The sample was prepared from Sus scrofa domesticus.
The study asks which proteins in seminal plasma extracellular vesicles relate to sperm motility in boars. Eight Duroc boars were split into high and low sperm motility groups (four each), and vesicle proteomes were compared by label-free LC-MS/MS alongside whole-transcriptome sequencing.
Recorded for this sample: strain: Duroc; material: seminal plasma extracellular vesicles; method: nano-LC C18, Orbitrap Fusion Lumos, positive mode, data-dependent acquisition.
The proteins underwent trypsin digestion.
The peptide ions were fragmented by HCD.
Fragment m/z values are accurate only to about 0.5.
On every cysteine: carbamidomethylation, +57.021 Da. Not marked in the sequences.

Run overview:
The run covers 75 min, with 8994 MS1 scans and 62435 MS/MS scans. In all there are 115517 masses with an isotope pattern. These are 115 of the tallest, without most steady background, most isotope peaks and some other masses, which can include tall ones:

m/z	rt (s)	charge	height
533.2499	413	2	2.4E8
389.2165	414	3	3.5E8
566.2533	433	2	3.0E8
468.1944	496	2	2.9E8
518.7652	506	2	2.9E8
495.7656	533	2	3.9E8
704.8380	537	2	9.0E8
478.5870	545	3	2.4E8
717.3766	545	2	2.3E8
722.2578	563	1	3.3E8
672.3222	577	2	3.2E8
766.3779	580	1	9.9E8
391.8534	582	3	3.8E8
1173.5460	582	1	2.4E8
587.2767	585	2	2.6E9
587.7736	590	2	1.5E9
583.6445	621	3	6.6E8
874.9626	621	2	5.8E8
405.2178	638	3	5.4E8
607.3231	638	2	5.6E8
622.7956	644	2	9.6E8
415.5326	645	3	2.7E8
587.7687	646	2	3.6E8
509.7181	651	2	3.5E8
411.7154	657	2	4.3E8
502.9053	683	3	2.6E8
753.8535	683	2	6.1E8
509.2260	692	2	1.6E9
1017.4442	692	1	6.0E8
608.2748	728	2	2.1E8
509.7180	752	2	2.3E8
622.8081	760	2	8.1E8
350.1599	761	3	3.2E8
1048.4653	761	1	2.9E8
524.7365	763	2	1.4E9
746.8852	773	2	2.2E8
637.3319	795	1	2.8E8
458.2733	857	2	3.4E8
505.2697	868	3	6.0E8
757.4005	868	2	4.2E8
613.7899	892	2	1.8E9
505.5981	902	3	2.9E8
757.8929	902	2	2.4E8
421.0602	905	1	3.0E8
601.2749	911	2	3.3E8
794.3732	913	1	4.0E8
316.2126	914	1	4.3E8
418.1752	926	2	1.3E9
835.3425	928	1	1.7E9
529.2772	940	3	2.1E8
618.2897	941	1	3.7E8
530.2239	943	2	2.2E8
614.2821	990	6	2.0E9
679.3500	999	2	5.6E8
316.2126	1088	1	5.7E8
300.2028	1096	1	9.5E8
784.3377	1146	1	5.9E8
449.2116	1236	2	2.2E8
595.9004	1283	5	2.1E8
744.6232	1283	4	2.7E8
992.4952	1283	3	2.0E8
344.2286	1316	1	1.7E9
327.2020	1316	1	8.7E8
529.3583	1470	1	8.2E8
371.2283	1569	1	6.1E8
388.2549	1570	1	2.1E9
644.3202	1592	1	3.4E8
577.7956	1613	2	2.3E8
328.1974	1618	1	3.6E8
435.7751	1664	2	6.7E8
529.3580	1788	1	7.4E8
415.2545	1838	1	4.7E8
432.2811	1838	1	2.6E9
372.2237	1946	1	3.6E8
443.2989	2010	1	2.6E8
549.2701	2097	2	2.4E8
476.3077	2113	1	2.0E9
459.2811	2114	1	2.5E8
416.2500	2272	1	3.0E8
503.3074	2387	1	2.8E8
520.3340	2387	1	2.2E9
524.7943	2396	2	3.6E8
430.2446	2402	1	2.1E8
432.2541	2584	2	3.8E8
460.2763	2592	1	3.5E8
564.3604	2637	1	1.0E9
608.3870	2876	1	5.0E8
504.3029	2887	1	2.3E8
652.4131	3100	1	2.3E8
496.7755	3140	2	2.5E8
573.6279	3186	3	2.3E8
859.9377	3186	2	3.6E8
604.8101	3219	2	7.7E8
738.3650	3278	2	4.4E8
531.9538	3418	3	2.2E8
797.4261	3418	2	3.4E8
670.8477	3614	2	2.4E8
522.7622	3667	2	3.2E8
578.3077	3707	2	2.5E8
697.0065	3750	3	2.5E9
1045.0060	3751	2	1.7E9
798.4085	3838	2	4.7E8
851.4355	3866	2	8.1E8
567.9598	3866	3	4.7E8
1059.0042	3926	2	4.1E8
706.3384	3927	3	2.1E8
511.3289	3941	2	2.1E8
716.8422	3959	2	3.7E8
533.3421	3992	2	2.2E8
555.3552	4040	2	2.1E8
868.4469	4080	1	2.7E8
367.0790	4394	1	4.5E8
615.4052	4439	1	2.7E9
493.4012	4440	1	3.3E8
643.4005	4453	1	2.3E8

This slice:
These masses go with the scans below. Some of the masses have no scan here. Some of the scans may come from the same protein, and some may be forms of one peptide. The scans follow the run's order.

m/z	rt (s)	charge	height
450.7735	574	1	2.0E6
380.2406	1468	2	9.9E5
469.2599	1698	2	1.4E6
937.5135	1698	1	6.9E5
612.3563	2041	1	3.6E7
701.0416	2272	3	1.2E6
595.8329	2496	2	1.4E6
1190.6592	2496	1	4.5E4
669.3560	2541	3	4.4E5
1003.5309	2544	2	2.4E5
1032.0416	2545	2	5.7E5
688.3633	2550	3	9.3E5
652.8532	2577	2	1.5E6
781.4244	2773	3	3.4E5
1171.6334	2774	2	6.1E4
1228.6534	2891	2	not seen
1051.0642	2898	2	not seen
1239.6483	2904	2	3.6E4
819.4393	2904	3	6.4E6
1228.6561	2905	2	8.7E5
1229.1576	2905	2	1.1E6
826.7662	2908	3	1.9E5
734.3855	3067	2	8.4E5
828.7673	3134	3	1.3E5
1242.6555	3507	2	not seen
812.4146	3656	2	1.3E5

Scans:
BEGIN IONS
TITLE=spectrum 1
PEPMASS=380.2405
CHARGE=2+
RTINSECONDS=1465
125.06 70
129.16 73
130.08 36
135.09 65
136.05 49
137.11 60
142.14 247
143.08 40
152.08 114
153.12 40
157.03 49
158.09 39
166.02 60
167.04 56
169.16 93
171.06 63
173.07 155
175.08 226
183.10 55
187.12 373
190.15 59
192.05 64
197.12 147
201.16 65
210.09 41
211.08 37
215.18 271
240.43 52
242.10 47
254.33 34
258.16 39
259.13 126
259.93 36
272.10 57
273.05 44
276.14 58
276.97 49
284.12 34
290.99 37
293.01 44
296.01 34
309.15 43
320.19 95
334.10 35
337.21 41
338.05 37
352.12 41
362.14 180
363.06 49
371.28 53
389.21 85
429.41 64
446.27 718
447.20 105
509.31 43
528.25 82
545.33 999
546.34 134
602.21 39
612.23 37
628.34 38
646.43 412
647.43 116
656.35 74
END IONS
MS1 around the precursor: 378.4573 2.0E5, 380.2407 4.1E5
Peak annotations:
175.08: y1
276.14: y2
389.21: y3
446.27: y4
545.33: y5
646.43: y6
215.18: b2
258.16: y2-18
259.13: y2-17
528.25: y5-17
628.34: y6-18
197.12: b2-18
187.12: a2
447.20: y4 isotope
546.34: y5 isotope
647.43: y6 isotope
Best hit: LTVGLTR
Probability: 95%

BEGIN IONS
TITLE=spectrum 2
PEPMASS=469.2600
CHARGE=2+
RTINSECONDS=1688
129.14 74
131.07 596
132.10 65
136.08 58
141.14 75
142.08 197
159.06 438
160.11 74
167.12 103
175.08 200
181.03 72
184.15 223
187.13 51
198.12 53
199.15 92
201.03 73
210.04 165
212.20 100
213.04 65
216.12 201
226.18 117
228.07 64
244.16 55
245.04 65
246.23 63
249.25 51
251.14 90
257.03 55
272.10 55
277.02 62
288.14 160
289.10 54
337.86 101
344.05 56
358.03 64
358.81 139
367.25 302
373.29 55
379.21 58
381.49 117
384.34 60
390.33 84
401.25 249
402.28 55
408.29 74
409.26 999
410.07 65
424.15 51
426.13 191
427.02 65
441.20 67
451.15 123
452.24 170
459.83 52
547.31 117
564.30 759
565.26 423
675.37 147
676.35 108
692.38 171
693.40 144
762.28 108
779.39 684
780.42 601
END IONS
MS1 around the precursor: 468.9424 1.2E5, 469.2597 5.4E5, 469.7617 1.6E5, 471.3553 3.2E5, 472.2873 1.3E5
Peak annotations:
175.08: y1
288.14: y2
401.25: y3
564.30: y4
692.38: y5
779.39: y6
390.33: y6^2
159.06: b2
547.31: y4-17
675.37: y5-17
141.14: b2-18
228.07: b3-18
131.07: a2
136.08: immonium Y
402.28: y3 isotope
Best hit: SASQYLLR
Probability: 99%

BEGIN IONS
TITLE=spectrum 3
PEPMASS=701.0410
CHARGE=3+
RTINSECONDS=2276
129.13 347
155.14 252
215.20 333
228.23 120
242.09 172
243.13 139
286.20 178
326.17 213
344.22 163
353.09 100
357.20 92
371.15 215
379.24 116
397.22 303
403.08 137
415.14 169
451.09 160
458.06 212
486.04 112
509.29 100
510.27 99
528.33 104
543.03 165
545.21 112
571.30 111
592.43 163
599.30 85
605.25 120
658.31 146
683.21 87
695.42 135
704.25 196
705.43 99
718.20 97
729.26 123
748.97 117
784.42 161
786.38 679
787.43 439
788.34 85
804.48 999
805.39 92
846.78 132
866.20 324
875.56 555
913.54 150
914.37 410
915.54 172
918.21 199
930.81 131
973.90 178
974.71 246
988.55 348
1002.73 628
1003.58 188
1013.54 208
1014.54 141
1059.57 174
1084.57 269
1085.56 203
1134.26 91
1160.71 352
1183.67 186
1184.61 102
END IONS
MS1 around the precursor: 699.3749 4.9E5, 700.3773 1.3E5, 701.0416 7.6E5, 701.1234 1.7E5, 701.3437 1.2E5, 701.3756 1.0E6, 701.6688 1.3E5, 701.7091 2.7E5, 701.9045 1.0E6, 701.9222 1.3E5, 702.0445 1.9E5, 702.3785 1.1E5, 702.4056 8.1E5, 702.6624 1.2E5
Peak annotations:
729.26: y6
786.38: y7
914.37: y8
1013.54: y9
1084.57: y10
543.03: y10^2
1183.67: y11
592.43: y11^2
748.97: y14^2
784.42: y15^2
866.20: y16^2
930.81: y17^2
973.90: y18^2
1002.73: y19^2
155.14: b2
242.09: b3
371.15: b4
605.25: b6
704.25: b7
509.29: b10^2
658.31: b13^2
353.09: b4-18
705.43: b7 isotope
787.43: y7 isotope
1014.54: y9 isotope
1085.56: y10 isotope
1184.61: y11 isotope
Best hit: PGSEYAVTLVAVKGNQQSPR
Probability: 99%

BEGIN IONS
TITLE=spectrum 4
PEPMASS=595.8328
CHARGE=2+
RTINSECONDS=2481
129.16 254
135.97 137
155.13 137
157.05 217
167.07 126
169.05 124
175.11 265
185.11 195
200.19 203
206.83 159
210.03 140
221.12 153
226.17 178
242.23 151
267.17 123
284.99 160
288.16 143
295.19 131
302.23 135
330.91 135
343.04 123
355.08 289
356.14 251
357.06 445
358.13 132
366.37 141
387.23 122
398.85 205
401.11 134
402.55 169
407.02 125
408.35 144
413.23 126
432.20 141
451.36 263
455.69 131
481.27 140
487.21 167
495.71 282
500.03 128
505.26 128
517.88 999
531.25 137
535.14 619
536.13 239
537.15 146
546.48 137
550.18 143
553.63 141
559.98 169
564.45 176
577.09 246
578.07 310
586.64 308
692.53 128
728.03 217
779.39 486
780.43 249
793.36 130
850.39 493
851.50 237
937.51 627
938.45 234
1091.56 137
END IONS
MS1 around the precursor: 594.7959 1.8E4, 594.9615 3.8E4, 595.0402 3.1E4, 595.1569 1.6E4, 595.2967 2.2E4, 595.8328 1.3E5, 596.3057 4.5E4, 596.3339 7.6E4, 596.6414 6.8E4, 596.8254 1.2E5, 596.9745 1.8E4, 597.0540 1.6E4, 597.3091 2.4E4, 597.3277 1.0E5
Compared with scan 2, this peptide measures about 253.15 Da heavier. The peaks in common include scan 2's y1, y2, y3, y4 and y6.
Peak annotations:
175.11: y1
288.16: y2
401.11: y3
564.45: y4
779.39: y6
850.39: y7
937.51: y8
517.88: y9^2
1091.56: y10
546.48: y10^2
157.05: b2
481.27: b6-18
129.16: a2
226.17: a3
586.64: precursor-18^2
135.97: immonium Y
780.43: y6 isotope
851.50: y7 isotope
938.45: y8 isotope
Best hit: VGPSASQYLLR
Probability: 99%

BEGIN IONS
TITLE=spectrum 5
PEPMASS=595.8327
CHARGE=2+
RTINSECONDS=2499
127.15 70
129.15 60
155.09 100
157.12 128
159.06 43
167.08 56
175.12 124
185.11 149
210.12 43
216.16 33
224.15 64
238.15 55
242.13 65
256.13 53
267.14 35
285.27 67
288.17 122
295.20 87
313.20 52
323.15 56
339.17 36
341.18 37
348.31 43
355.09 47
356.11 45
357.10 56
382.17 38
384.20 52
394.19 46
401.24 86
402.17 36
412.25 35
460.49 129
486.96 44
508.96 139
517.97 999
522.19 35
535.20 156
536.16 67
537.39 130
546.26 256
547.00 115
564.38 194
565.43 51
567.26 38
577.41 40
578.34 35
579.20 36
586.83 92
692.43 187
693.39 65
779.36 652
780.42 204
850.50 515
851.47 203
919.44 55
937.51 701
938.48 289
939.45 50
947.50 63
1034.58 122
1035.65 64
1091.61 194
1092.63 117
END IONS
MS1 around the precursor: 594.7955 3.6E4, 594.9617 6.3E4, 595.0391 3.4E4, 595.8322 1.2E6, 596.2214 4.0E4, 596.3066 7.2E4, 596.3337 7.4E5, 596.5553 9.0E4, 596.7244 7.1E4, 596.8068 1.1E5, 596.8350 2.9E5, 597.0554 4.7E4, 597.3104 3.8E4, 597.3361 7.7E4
The same precursor as scan 4 and at about the same time. The peaks in common include that scan's y2, y3, y4, y6, y7, y8, y9^2 and y10.
Peak annotations:
175.12: y1
288.17: y2
401.24: y3
564.38: y4
692.43: y5
779.36: y6
850.50: y7
937.51: y8
1034.58: y9
517.97: y9^2
1091.61: y10
157.12: b2
341.18: b4
412.25: b5
919.44: y8-18
460.49: y8-18^2
508.96: y9-18^2
537.39: y10-18^2
323.15: b4-18
394.19: b5-18
129.15: a2
313.20: a4
546.26: y4-18 or y10^2
586.83: precursor-18^2
565.43: y4 isotope
693.39: y5 isotope
780.42: y6 isotope
851.47: y7 isotope
938.48: y8 isotope
1035.65: y9 isotope
1092.63: y10 isotope
Best hit: VGPSASQYLLR
Probability: 99%

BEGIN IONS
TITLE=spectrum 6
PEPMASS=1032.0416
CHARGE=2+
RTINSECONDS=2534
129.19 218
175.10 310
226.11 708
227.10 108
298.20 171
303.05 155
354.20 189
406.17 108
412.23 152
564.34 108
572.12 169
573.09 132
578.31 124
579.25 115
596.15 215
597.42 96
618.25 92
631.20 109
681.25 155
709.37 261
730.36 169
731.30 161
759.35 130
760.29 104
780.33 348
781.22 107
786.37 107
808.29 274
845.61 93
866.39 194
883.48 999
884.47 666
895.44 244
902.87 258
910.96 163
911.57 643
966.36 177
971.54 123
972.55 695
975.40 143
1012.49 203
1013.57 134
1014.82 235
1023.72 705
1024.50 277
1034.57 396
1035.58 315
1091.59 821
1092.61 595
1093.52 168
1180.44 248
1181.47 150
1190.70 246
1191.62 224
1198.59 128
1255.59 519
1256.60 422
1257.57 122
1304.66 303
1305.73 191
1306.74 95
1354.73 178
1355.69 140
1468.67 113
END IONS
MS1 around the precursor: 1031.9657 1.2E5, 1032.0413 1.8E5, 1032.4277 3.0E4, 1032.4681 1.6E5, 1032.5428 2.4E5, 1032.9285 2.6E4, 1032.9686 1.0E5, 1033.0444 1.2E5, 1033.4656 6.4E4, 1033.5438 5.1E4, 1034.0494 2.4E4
Relative to scan 4, the neutral mass is about 872.42 Da heavier. Shared peaks include that scan's y1, y4 and y10.
Peak annotations:
175.10: y1
564.34: y4
1034.57: y9
1091.59: y10
1190.70: y11
1304.66: y12
910.96: y16^2
759.35: b7
972.55: b9
226.11: b3-17
578.31: b6-18
1012.49: b10-17
1354.73: b14-17
1013.57: b10-17 isotope
1035.58: y9 isotope
1092.61: y10 isotope
1191.62: y11 isotope
1305.73: y12 isotope
1355.69: b14-17 isotope
Best hit: GGQPKQYNVGPSASQYLLR
Probability: 99%

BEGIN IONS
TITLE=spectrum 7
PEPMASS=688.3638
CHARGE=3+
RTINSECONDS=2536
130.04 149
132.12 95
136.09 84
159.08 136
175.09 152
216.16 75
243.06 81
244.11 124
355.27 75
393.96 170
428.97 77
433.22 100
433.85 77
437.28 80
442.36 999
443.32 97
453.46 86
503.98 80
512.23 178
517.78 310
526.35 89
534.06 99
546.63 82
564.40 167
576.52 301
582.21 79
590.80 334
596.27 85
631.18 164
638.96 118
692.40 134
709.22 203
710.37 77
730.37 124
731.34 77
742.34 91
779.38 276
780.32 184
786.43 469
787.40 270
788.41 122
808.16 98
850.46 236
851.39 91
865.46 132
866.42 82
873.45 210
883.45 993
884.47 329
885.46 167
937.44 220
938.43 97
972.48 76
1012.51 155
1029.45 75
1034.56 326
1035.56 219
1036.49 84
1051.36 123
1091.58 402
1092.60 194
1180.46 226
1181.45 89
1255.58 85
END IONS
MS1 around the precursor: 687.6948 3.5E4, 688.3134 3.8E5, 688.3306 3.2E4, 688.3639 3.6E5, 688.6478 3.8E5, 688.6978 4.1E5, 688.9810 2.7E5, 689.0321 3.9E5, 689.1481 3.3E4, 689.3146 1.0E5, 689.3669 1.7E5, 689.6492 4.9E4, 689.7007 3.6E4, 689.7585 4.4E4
Same neutral mass as scan 6, at another charge and at about the same time. Shared peaks include scan 6's b9, y1, y4, y9 and y10.
Peak annotations:
175.09: y1
564.40: y4
692.40: y5
779.38: y6
850.46: y7
937.44: y8
1034.56: y9
517.78: y9^2
1091.58: y10
546.63: y10^2
243.06: b3
596.27: b6
873.45: b8
437.28: b8^2
972.48: b9
1029.45: b10
742.34: b7-17
1012.51: b10-17
136.09: immonium Y
851.39: y7 isotope
938.43: y8 isotope
1035.56: y9 isotope
1092.60: y10 isotope
Best hit: GGQPKQYNVGPSASQYLLR
Probability: 99%

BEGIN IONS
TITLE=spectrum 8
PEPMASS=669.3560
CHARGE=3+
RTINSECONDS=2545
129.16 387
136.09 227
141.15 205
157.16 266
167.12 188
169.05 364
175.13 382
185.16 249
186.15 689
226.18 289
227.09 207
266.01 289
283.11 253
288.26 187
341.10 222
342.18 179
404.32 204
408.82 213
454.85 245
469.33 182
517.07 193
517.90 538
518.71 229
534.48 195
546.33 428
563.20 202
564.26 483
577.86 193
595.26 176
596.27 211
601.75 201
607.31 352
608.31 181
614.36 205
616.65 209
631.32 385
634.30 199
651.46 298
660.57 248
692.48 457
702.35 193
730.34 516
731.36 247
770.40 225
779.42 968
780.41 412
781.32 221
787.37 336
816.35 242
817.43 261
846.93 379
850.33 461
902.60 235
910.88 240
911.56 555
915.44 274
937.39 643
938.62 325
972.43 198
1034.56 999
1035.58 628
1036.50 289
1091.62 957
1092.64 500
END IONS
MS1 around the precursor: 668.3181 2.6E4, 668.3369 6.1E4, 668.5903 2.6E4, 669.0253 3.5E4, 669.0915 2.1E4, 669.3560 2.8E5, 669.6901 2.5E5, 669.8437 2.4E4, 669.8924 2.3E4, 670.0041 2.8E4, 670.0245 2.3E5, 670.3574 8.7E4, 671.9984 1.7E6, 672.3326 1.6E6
Against scan 6, this peptide measures about 57.02 Da lighter. Recurring here: scan 6's y1, y4, y9, y10 and y16^2. Moved by the same mass: scan 6's b7 to 702.35 (b6 here), b9 to 915.44 (b8 here).
Peak annotations:
175.13: y1
288.26: y2
564.26: y4
692.48: y5
779.42: y6
850.33: y7
937.39: y8
469.33: y8^2
1034.56: y9
517.90: y9^2
1091.62: y10
596.27: y11^2
910.88: y16^2
186.15: b2
283.11: b3
702.35: b6
816.35: b7
408.82: b7^2
915.44: b8
972.43: b9
614.36: b12^2
157.16: y1-18
546.33: y10^2 or y4-18
136.09: immonium Y
780.41: y6 isotope
1035.58: y9 isotope
1092.64: y10 isotope
Best hit: GQPKQYNVGPSASQYLLR
Probability: 99%

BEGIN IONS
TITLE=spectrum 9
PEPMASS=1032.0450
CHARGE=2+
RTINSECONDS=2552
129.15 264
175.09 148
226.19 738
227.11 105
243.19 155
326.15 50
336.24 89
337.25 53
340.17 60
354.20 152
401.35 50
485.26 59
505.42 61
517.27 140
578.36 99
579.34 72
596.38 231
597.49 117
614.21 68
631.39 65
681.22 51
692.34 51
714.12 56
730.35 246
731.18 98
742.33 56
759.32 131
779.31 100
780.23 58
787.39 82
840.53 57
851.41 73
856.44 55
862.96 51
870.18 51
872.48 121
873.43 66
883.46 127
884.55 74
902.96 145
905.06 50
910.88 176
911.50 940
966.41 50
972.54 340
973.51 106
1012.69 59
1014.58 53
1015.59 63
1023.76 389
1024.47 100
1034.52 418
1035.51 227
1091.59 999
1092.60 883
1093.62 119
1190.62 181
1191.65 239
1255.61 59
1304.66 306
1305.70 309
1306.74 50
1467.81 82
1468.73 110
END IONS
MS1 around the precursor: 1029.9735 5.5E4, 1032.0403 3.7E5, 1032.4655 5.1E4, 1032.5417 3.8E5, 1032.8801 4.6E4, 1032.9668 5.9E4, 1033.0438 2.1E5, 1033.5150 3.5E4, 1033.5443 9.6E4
Same neutral mass as scan 7, at another charge and at about the same time. Recurring here: that scan's b6, b8, b9, y1, y5, y6, y9 and y10.
Peak annotations:
175.09: y1
401.35: y3
692.34: y5
779.31: y6
1034.52: y9
1091.59: y10
1190.62: y11
1304.66: y12
1467.81: y13
862.96: y15^2
910.88: y16^2
243.19: b3
340.17: b4
596.38: b6
759.32: b7
873.43: b8
972.54: b9
226.19: b3-17
578.36: b6-18
742.33: b7-17
856.44: b8-17
597.49: b6 isotope
780.23: y6 isotope
973.51: b9 isotope
1035.51: y9 isotope
1305.70: y12 isotope
Best hit: GGQPKQYNVGPSASQYLLR
Probability: 99%

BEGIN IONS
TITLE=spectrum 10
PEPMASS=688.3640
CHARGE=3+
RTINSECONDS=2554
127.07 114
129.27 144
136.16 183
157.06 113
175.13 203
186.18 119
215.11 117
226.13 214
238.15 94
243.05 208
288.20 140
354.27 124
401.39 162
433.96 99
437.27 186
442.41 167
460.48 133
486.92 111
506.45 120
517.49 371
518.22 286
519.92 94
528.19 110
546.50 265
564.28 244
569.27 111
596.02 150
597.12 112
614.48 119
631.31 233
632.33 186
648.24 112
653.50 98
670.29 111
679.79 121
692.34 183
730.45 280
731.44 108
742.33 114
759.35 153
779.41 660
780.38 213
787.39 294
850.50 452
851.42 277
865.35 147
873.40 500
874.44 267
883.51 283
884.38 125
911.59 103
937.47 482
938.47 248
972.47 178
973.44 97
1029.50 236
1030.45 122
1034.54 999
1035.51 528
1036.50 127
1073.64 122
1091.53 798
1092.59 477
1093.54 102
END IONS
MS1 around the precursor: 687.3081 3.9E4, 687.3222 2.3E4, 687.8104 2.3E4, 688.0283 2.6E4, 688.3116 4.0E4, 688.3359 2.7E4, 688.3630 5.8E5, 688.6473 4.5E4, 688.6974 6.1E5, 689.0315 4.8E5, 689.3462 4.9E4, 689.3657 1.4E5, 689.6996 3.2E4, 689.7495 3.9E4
The same precursor as scan 7 and at about the same time. The peaks in common include scan 7's y5, y6, y7, y8, y9, y9^2, y10 and y10^2.
Peak annotations:
175.13: y1
288.20: y2
401.39: y3
564.28: y4
692.34: y5
779.41: y6
850.50: y7
937.47: y8
1034.54: y9
517.49: y9^2
1091.53: y10
546.50: y10^2
596.02: y11^2
243.05: b3
759.35: b7
873.40: b8
437.27: b8^2
972.47: b9
486.92: b9^2
1029.50: b10
157.06: y1-18
742.33: b7-17
215.11: a3
136.16: immonium Y
780.38: y6 isotope
851.42: y7 isotope
874.44: b8 isotope
938.47: y8 isotope
973.44: b9 isotope
1030.45: b10 isotope
1035.51: y9 isotope
1092.59: y10 isotope
Best hit: GGQPKQYNVGPSASQYLLR
Probability: 99%

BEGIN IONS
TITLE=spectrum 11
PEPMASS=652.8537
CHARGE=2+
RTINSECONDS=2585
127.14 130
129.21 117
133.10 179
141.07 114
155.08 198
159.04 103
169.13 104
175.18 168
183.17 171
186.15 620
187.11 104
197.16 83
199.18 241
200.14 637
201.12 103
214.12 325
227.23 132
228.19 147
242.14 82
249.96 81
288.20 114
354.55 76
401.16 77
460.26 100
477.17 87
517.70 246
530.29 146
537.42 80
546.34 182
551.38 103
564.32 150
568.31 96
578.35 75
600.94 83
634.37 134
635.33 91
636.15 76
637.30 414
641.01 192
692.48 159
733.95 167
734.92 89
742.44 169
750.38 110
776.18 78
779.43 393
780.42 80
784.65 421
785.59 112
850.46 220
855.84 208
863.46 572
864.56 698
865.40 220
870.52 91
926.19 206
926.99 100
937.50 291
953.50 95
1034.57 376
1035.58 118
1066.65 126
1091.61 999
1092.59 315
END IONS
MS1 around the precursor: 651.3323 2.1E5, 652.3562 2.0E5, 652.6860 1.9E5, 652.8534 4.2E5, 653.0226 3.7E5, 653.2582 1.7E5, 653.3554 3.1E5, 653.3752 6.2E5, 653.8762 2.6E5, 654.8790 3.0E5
Compared with scan 4, the neutral mass is about 114.04 Da heavier. The peaks in common include that scan's y1, y2, y3, y4, y6, y7, y8 and y10.
Peak annotations:
175.18: y1
288.20: y2
401.16: y3
564.32: y4
692.48: y5
779.43: y6
850.46: y7
937.50: y8
1034.57: y9
1091.61: y10
214.12: b2
537.42: y10-18^2
197.16: b2-17
186.15: a2
546.34: y4-18 or y10^2
780.42: y6 isotope
1035.58: y9 isotope
1092.59: y10 isotope
Best hit: NVGPSASQYLLR
Probability: 99%

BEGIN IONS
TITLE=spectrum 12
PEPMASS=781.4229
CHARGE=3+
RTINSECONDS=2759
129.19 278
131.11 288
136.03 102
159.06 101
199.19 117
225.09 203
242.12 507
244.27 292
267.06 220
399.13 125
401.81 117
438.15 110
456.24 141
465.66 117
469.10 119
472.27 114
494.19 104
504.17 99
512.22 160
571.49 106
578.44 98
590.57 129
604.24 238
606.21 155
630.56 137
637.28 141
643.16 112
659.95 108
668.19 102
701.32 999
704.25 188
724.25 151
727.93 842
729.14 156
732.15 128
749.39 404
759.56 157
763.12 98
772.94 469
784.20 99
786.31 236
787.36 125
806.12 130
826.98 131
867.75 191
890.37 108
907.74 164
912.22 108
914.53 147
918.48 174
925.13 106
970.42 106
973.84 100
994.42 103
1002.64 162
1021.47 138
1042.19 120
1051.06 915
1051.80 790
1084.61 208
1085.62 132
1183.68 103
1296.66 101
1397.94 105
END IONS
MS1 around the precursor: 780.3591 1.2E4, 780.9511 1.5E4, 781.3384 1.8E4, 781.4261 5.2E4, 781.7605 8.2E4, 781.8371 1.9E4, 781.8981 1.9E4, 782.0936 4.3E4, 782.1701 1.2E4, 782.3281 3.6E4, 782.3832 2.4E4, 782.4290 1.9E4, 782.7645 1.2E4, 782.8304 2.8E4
Relative to scan 3, the neutral mass is about 241.15 Da heavier. The peaks in common include that scan's y7, y8, y11, y14^2, y18^2 and y19^2. Moved by the same mass, divided by the ion's charge: that scan's y17^2 to 1051.06 (y20^2 here).
Peak annotations:
244.27: y4^2
786.31: y7
914.53: y8
1183.68: y11
1296.66: y12
1397.94: y13
749.39: y14^2
973.84: y18^2
1002.64: y19^2
1051.06: y20^2
701.32: y20^3
242.12: b2
1042.19: y20-18^2
225.09: b2-17
571.49: b11-18^2
1084.61: y10 or b21^2
136.03: immonium Y
787.36: y7 isotope
Best hit: LQPGSEYAVTLVAVKGNQQSPR
Probability: 99%

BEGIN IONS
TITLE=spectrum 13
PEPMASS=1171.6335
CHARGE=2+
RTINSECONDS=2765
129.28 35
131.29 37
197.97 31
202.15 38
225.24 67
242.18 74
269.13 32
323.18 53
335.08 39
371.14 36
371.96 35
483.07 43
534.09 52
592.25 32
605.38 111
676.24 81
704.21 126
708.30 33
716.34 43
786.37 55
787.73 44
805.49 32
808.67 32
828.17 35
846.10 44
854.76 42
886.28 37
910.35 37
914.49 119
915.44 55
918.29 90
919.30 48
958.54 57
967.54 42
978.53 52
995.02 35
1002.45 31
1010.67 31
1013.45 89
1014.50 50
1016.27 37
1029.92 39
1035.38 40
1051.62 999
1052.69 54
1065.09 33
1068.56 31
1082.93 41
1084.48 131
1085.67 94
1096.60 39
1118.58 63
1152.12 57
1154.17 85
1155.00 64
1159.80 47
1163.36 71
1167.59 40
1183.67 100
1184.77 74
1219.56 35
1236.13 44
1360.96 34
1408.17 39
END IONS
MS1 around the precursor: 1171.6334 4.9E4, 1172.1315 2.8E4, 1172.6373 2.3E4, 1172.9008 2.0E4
Same neutral mass as scan 12, at another charge and at about the same time. Shared peaks include scan 12's b2, y7, y8 and y11.
Peak annotations:
786.37: y7
914.49: y8
1013.45: y9
1183.67: y11
242.18: b2
225.24: b2-17
1084.48: y10 or b21^2
915.44: y8 isotope
1014.50: y9 isotope
1184.77: y11 isotope
Best hit: LQPGSEYAVTLVAVKGNQQSPR
Probability: 90%

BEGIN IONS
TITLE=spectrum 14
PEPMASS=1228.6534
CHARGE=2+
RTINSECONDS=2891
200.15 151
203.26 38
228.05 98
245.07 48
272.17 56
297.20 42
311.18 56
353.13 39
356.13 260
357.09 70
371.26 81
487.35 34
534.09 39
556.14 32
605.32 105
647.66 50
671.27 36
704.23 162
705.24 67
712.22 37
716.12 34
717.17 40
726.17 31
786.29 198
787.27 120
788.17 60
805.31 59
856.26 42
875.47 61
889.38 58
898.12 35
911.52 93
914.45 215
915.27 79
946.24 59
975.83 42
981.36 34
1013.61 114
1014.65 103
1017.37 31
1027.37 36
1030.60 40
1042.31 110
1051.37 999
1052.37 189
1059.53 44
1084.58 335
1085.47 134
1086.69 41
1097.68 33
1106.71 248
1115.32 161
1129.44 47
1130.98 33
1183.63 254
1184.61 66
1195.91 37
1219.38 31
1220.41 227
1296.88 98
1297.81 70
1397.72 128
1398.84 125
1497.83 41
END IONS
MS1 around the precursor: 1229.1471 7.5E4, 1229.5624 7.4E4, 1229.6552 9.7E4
Compared with scan 13, this peptide measures about 114.04 Da heavier. The peaks in common include that scan's y7, y8, y9 and y11. Moved by the same mass: that scan's b2 to 356.13 (b3 here).
Peak annotations:
272.17: y2
487.35: y4
786.29: y7
914.45: y8
1013.61: y9
1084.58: y10
1183.63: y11
1296.88: y12
1397.72: y13
1051.37: y20^2
1115.32: y21^2
228.05: b2
356.13: b3
726.17: b7
889.38: b8
1059.53: b10
712.22: y6-17
200.15: a2
1220.41: precursor-17^2
357.09: b3 isotope
787.27: y7 isotope
915.27: y8 isotope
1085.47: y10 isotope
1184.61: y11 isotope
1297.81: y12 isotope
1398.84: y13 isotope
Best hit: NLQPGSEYAVTLVAVKGNQQSPR
Probability: 99%

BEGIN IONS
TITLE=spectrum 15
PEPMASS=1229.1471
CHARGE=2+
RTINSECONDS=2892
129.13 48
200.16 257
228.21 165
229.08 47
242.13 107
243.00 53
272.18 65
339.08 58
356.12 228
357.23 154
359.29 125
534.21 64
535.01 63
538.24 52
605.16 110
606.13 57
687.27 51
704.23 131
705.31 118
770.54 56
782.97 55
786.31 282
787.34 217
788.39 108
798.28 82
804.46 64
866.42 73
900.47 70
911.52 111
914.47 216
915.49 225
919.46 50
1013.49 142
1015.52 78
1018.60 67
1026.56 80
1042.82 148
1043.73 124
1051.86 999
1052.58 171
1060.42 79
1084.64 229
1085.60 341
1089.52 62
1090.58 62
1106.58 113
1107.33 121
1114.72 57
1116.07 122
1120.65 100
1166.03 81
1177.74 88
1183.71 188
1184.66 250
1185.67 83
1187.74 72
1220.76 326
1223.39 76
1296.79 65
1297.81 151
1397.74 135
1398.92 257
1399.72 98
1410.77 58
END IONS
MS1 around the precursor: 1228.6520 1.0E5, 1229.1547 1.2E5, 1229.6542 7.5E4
Peak annotations:
272.18: y2
359.29: y3
786.31: y7
914.47: y8
1013.49: y9
1084.64: y10
1183.71: y11
1296.79: y12
1397.74: y13
357.23: b3
1060.42: b10
339.08: b3-18
Best hit: N[+0.9840]LQPGSEYAVTLVAVKGNQQSPR
Probability: 35%
Could also be: NLQ[+0.9840]PGSEYAVTLVAVKGNQQSPR, 10%; NLQPGSEYAVTLVAVKGNQQ[+0.9840]SPR, 5%; anything else, 50%
The site of the modification is ambiguous.

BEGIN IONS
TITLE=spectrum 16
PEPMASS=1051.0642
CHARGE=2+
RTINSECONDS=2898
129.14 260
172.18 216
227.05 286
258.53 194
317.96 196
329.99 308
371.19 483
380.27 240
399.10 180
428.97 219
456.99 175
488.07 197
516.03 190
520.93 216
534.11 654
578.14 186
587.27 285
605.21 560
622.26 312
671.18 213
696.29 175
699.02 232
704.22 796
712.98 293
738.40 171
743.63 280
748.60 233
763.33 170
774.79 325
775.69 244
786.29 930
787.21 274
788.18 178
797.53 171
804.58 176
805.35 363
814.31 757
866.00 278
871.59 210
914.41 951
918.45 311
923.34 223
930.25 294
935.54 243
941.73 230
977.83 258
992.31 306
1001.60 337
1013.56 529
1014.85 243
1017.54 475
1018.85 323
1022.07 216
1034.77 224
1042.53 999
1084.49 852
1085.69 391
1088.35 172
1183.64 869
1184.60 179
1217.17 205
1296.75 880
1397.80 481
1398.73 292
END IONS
The same neutral mass as scan 3, in a different charge state, but 10 min later. Shared peaks include scan 3's b6, b7, y7, y8, y9, y10, y11 and y16^2.
Peak annotations:
786.29: y7
914.41: y8
1013.56: y9
1084.49: y10
1183.64: y11
1296.75: y12
1397.80: y13
866.00: y16^2
371.19: b4
534.11: b5
605.21: b6
704.22: b7
805.35: b8
918.45: b9
1017.54: b10
587.27: b6-18
787.21: y7 isotope
1085.69: y10 isotope
1184.60: y11 isotope
1398.73: y13 isotope
Best hit: PGSEYAVTLVAVKGNQQSPR
Probability: 99%

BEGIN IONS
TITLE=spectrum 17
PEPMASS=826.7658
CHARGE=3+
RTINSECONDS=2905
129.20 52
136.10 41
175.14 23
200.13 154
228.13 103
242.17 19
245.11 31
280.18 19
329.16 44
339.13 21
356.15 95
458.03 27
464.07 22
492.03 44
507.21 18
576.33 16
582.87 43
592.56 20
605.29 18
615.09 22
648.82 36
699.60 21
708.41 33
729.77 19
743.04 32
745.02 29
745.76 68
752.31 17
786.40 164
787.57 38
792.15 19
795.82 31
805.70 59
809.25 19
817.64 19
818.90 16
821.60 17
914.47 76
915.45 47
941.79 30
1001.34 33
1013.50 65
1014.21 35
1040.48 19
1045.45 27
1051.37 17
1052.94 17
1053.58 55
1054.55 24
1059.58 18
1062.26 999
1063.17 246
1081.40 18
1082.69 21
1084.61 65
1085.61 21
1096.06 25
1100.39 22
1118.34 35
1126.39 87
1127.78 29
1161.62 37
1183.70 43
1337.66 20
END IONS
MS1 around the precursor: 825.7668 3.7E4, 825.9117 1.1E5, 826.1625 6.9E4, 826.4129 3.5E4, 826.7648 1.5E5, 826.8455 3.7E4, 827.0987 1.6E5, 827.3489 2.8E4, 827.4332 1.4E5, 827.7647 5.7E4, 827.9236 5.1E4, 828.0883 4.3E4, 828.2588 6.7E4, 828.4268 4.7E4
Compared with scan 14, this peptide measures about 21.98 Da heavier. Recurring here: scan 14's b2, b3, y7, y8, y10 and y11. Moved by the same mass, divided by the ion's charge: scan 14's y20^2 to 1062.26, y21^2 to 1126.39.
Peak annotations:
175.14: y1
786.40: y7
914.47: y8
1084.61: y10
1183.70: y11
699.60: y13^2
1062.26: y20^2
1126.39: y21^2
228.13: b2
356.15: b3
339.13: b3-17
582.87: b11-18^2
200.13: a2
136.10: immonium Y
787.57: y7 isotope
915.45: y8 isotope
1085.61: y10 isotope
Best hit: NLQPGSEYAVTLVAVKGNQQSPR plus a sodium ion in place of a proton (+21.982 Da), site not determined
Probability: 90%

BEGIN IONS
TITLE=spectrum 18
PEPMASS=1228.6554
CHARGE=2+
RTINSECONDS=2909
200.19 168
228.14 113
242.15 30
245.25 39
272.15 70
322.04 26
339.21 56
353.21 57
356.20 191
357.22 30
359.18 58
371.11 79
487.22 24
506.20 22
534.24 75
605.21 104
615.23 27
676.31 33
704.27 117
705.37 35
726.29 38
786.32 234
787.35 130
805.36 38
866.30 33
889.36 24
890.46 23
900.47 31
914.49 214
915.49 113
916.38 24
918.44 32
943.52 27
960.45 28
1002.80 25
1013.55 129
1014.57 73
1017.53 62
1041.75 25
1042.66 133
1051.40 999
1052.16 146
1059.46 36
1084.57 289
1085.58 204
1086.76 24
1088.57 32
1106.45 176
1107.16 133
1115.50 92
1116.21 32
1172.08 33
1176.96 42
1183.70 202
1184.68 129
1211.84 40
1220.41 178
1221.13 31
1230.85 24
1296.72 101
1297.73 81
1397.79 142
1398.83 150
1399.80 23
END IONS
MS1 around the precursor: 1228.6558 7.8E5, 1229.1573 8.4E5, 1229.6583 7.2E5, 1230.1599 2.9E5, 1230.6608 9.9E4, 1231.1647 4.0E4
The same precursor as scan 14 and at about the same time. Recurring here: scan 14's y8, y9, y10, y11, y12, y13, y20^2 and y21^2.
Peak annotations:
272.15: y2
359.18: y3
487.22: y4
615.23: y5
786.32: y7
914.49: y8
1013.55: y9
1084.57: y10
1183.70: y11
1296.72: y12
1397.79: y13
1051.40: y20^2
1115.50: y21^2
228.14: b2
356.20: b3
726.29: b7
889.36: b8
960.45: b9
1059.46: b10
339.21: b3-17
943.52: b9-17
200.19: a2
1220.41: precursor-17^2
357.22: b3 isotope
787.35: y7 isotope
915.49: y8 isotope
1014.57: y9 isotope
1085.58: y10 isotope
1184.68: y11 isotope
1297.73: y12 isotope
1398.83: y13 isotope
Best hit: NLQPGSEYAVTLVAVKGNQQSPR
Probability: 99%

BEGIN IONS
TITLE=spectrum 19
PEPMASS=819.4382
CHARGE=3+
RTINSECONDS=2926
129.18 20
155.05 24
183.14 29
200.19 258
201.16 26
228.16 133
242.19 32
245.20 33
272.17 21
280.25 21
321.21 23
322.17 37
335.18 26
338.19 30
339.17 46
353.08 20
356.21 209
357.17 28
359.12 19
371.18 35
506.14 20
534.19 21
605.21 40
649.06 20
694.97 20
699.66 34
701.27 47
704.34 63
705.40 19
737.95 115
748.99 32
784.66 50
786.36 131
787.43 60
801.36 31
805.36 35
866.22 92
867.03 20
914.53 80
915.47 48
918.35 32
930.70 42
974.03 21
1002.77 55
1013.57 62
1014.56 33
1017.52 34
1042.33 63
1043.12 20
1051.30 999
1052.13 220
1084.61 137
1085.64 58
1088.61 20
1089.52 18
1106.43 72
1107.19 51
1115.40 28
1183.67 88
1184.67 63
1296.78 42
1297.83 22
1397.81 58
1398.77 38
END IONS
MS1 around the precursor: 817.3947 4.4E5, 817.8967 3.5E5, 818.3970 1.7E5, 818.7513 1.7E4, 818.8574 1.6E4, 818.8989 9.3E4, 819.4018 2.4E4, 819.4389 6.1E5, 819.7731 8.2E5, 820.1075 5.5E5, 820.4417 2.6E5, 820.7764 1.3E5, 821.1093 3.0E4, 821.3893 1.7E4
The same neutral mass as scan 14, at another charge. Recurring here: scan 14's y7, y8, y9, y10, y11, y12, y13 and y20^2.
Peak annotations:
272.17: y2
786.36: y7
914.53: y8
1013.57: y9
1084.61: y10
1183.67: y11
1296.78: y12
1397.81: y13
699.66: y13^2
748.99: y14^2
784.66: y15^2
866.22: y16^2
930.70: y17^2
974.03: y18^2
1002.77: y19^2
1051.30: y20^2
228.16: b2
356.21: b3
737.95: y21-18^3
338.19: b3-18
339.17: b3-17
200.19: a2
357.17: b3 isotope
787.43: y7 isotope
915.47: y8 isotope
1014.56: y9 isotope
1085.64: y10 isotope
1184.67: y11 isotope
1297.83: y12 isotope
1398.77: y13 isotope
Best hit: NLQPGSEYAVTLVAVKGNQQSPR
Probability: 99%

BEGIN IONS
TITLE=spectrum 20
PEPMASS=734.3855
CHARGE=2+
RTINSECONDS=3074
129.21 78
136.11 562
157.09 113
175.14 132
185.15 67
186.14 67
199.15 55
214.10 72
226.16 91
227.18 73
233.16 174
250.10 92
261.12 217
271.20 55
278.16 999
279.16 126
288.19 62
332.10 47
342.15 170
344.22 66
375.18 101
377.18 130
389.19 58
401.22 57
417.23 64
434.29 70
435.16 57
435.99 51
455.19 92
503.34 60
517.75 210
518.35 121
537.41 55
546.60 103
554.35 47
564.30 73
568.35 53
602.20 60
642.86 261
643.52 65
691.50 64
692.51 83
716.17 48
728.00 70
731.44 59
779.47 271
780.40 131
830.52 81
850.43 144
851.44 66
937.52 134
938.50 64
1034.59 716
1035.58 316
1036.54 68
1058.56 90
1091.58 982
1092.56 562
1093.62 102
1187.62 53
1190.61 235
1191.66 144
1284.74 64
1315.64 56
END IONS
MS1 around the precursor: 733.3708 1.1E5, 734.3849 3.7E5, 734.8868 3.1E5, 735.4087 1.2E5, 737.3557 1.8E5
Compared with scan 11, the neutral mass is about 163.06 Da heavier. Shared peaks include that scan's y3, y4, y5, y6, y7, y8, y9 and y10. Moved by the same mass: scan 11's b2 to 377.18 (b3 here).
Peak annotations:
175.14: y1
288.19: y2
401.22: y3
564.30: y4
692.51: y5
779.47: y6
850.43: y7
937.52: y8
1034.59: y9
517.75: y9^2
1091.58: y10
546.60: y10^2
1190.61: y11
278.16: b2
377.18: b3
434.29: b4
157.09: y1-18
271.20: y2-17
261.12: b2-17
417.23: b4-17
250.10: a2
503.34: a5
780.40: y6 isotope
851.44: y7 isotope
938.50: y8 isotope
1035.58: y9 isotope
1092.56: y10 isotope
1191.66: y11 isotope
Best hit: YNVGPSASQYLLR
Probability: 99%

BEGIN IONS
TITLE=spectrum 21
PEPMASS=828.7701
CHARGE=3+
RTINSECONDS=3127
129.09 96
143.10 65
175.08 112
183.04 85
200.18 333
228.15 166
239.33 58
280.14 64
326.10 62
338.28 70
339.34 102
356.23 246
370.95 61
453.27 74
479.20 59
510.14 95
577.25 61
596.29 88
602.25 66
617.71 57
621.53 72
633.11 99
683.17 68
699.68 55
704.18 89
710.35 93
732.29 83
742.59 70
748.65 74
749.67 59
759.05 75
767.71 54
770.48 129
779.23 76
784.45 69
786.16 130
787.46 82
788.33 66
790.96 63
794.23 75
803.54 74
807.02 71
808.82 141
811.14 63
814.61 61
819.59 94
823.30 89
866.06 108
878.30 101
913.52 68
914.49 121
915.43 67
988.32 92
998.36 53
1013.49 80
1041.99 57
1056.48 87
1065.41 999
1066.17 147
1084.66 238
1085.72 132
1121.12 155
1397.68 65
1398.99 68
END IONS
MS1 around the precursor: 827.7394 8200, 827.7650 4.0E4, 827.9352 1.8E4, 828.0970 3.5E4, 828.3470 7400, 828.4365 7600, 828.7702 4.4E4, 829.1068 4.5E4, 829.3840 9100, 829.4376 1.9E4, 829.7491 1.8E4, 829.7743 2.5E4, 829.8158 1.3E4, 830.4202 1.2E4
Against scan 18, this peptide measures about 27.99 Da heavier. Shared peaks include scan 18's b2, b3, y8, y9, y10 and y13. Moved by the same mass, divided by the ion's charge: that scan's y20^2 to 1065.41.
Peak annotations:
175.08: y1
914.49: y8
1013.49: y9
1084.66: y10
1397.68: y13
699.68: y13^2
784.45: y15^2
866.06: y16^2
1065.41: y20^2
710.35: y20^3
790.96: y22^3
228.15: b2
356.23: b3
453.27: b4
510.14: b5
878.30: b17^2
338.28: b3-18
200.18: a2
786.16: b15^2 or y7
988.32: b9 or y18^2
1056.48: y20-17^2 or y20-18^2
915.43: y8 isotope
1085.72: y10 isotope
Best hit: NLQPGS[+27.9949]EYAVTLVAVKGNQQSPR
Probability: 85%
Could also be: anything else, 15%

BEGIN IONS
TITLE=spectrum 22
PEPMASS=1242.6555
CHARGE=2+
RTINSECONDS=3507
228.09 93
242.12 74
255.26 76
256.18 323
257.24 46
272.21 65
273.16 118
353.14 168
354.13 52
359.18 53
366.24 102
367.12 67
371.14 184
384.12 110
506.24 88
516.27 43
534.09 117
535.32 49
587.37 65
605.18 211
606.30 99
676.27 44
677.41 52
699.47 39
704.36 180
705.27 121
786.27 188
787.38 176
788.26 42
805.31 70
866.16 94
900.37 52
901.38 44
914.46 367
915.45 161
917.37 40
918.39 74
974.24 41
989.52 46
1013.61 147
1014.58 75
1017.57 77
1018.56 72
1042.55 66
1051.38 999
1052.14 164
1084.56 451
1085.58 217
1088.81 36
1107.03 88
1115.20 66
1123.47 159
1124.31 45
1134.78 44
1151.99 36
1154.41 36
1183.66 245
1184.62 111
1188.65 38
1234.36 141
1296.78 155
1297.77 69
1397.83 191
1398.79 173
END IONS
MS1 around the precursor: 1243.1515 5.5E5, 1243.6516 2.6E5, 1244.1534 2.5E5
Same neutral mass as scan 21, at another charge, but 6 min later. A modification may sit on another residue here, which would move the fragments between the two sites. Recurring here: that scan's y8, y9, y10, y13, y13^2 and y16^2.
Peak annotations:
272.21: y2
359.18: y3
786.27: y7
914.46: y8
1013.61: y9
1084.56: y10
1183.66: y11
1296.78: y12
1397.83: y13
699.47: y13^2
866.16: y16^2
974.24: y18^2
1051.38: y20^2
1115.20: y21^2
256.18: b2
384.12: b3
917.37: b8
1188.65: b11
1107.03: b21^2
255.26: y2-17
366.24: b3-18
900.37: b8-17
228.09: a2
915.45: y8 isotope
1014.58: y9 isotope
1085.58: y10 isotope
1184.62: y11 isotope
1297.77: y12 isotope
1398.79: y13 isotope
Best hit: [+27.9949]-NLQPGSEYAVTLVAVKGNQQSPR
Probability: 70%
Could also be: anything else, 30%

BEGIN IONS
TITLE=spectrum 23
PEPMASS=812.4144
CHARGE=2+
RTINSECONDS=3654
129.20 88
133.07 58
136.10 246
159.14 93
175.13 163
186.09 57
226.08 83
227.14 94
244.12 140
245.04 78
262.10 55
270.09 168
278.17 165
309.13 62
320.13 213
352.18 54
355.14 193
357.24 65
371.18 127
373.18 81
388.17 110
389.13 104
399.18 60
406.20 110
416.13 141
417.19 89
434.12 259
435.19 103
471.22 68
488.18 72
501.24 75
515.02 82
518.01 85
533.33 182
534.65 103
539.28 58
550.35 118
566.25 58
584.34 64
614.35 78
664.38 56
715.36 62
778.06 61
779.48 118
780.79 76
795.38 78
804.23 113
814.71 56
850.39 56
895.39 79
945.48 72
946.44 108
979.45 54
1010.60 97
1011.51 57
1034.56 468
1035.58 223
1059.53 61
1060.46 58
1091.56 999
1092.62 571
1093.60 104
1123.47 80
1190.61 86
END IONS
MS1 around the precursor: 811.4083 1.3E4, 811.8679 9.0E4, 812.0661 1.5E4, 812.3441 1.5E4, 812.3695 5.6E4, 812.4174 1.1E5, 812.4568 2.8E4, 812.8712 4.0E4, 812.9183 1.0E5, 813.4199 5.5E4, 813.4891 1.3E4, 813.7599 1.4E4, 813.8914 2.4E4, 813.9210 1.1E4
Compared with scan 20, this peptide measures about 156.06 Da heavier. Recurring here: that scan's y1, y6, y7, y9, y9^2, y10 and y11. Shifted by that mass: scan 20's b2 to 434.12 (b3 here), b3 to 533.33 (b4 here).
Peak annotations:
175.13: y1
779.48: y6
850.39: y7
1034.56: y9
518.01: y9^2
1091.56: y10
1190.61: y11
320.13: b2
434.12: b3
533.33: b4
1060.46: b10
416.13: b3-18
129.20: a1
406.20: a3
136.10: immonium Y
435.19: b3 isotope
1035.58: y9 isotope
1092.62: y10 isotope
Best hit: [+27.9949]-QYNVGPSASQYLLR
Probability: 85%
Could also be: anything else, 15%

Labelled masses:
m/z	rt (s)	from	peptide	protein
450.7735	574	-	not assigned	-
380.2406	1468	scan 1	LTVGLTR	FN1
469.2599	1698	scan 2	SASQYLLR	FN1
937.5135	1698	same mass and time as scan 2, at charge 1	SASQYLLR	FN1
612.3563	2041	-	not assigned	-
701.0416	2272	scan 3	PGSEYAVTLVAVKGNQQSPR	FN1
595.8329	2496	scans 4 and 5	VGPSASQYLLR	FN1
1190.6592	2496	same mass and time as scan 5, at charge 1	VGPSASQYLLR	FN1
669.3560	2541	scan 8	GQPKQYNVGPSASQYLLR	FN1
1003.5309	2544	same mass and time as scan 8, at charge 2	GQPKQYNVGPSASQYLLR	FN1
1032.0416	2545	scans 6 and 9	GGQPKQYNVGPSASQYLLR	FN1
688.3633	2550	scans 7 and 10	GGQPKQYNVGPSASQYLLR	FN1
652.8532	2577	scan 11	NVGPSASQYLLR	FN1
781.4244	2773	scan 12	LQPGSEYAVTLVAVKGNQQSPR	FN1
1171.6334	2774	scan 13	LQPGSEYAVTLVAVKGNQQSPR	FN1
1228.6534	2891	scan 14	NLQPGSEYAVTLVAVKGNQQSPR	FN1
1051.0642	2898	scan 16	PGSEYAVTLVAVKGNQQSPR	FN1
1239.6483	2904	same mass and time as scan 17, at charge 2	NLQPGSEYAVTLVAVKGNQQSPR and a sodium ion in place of a proton (+21.982 Da), position not fixed by the fragments	FN1
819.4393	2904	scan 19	NLQPGSEYAVTLVAVKGNQQSPR	FN1
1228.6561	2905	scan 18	NLQPGSEYAVTLVAVKGNQQSPR	FN1
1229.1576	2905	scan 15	N[+0.9840]LQPGSEYAVTLVAVKGNQQSPR (only a guess)	FN1, if the peptide is right
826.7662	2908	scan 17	NLQPGSEYAVTLVAVKGNQQSPR with a sodium ion in place of a proton (+21.982 Da); the site is not settled	FN1
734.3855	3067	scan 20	YNVGPSASQYLLR	FN1
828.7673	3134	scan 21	NLQPGS[+27.9949]EYAVTLVAVKGNQQSPR	FN1
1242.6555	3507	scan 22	[+27.9949]-NLQPGSEYAVTLVAVKGNQQSPR (uncertain)	FN1, if the peptide is right
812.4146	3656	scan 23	[+27.9949]-QYNVGPSASQYLLR	FN1

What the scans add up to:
- Scans 1, 2, 3, 4, 5, 6, 7, 8, 9, 10, 11, 12, 13, 14, 16, 17, 18, 19, 20, 21 and 23: 11 peptides of Fibronectin (FN1, A0A8D1VDG8). These scans cover residues 1030-1078 of its 2478 residues. Scans 15 and 22 may belong here too.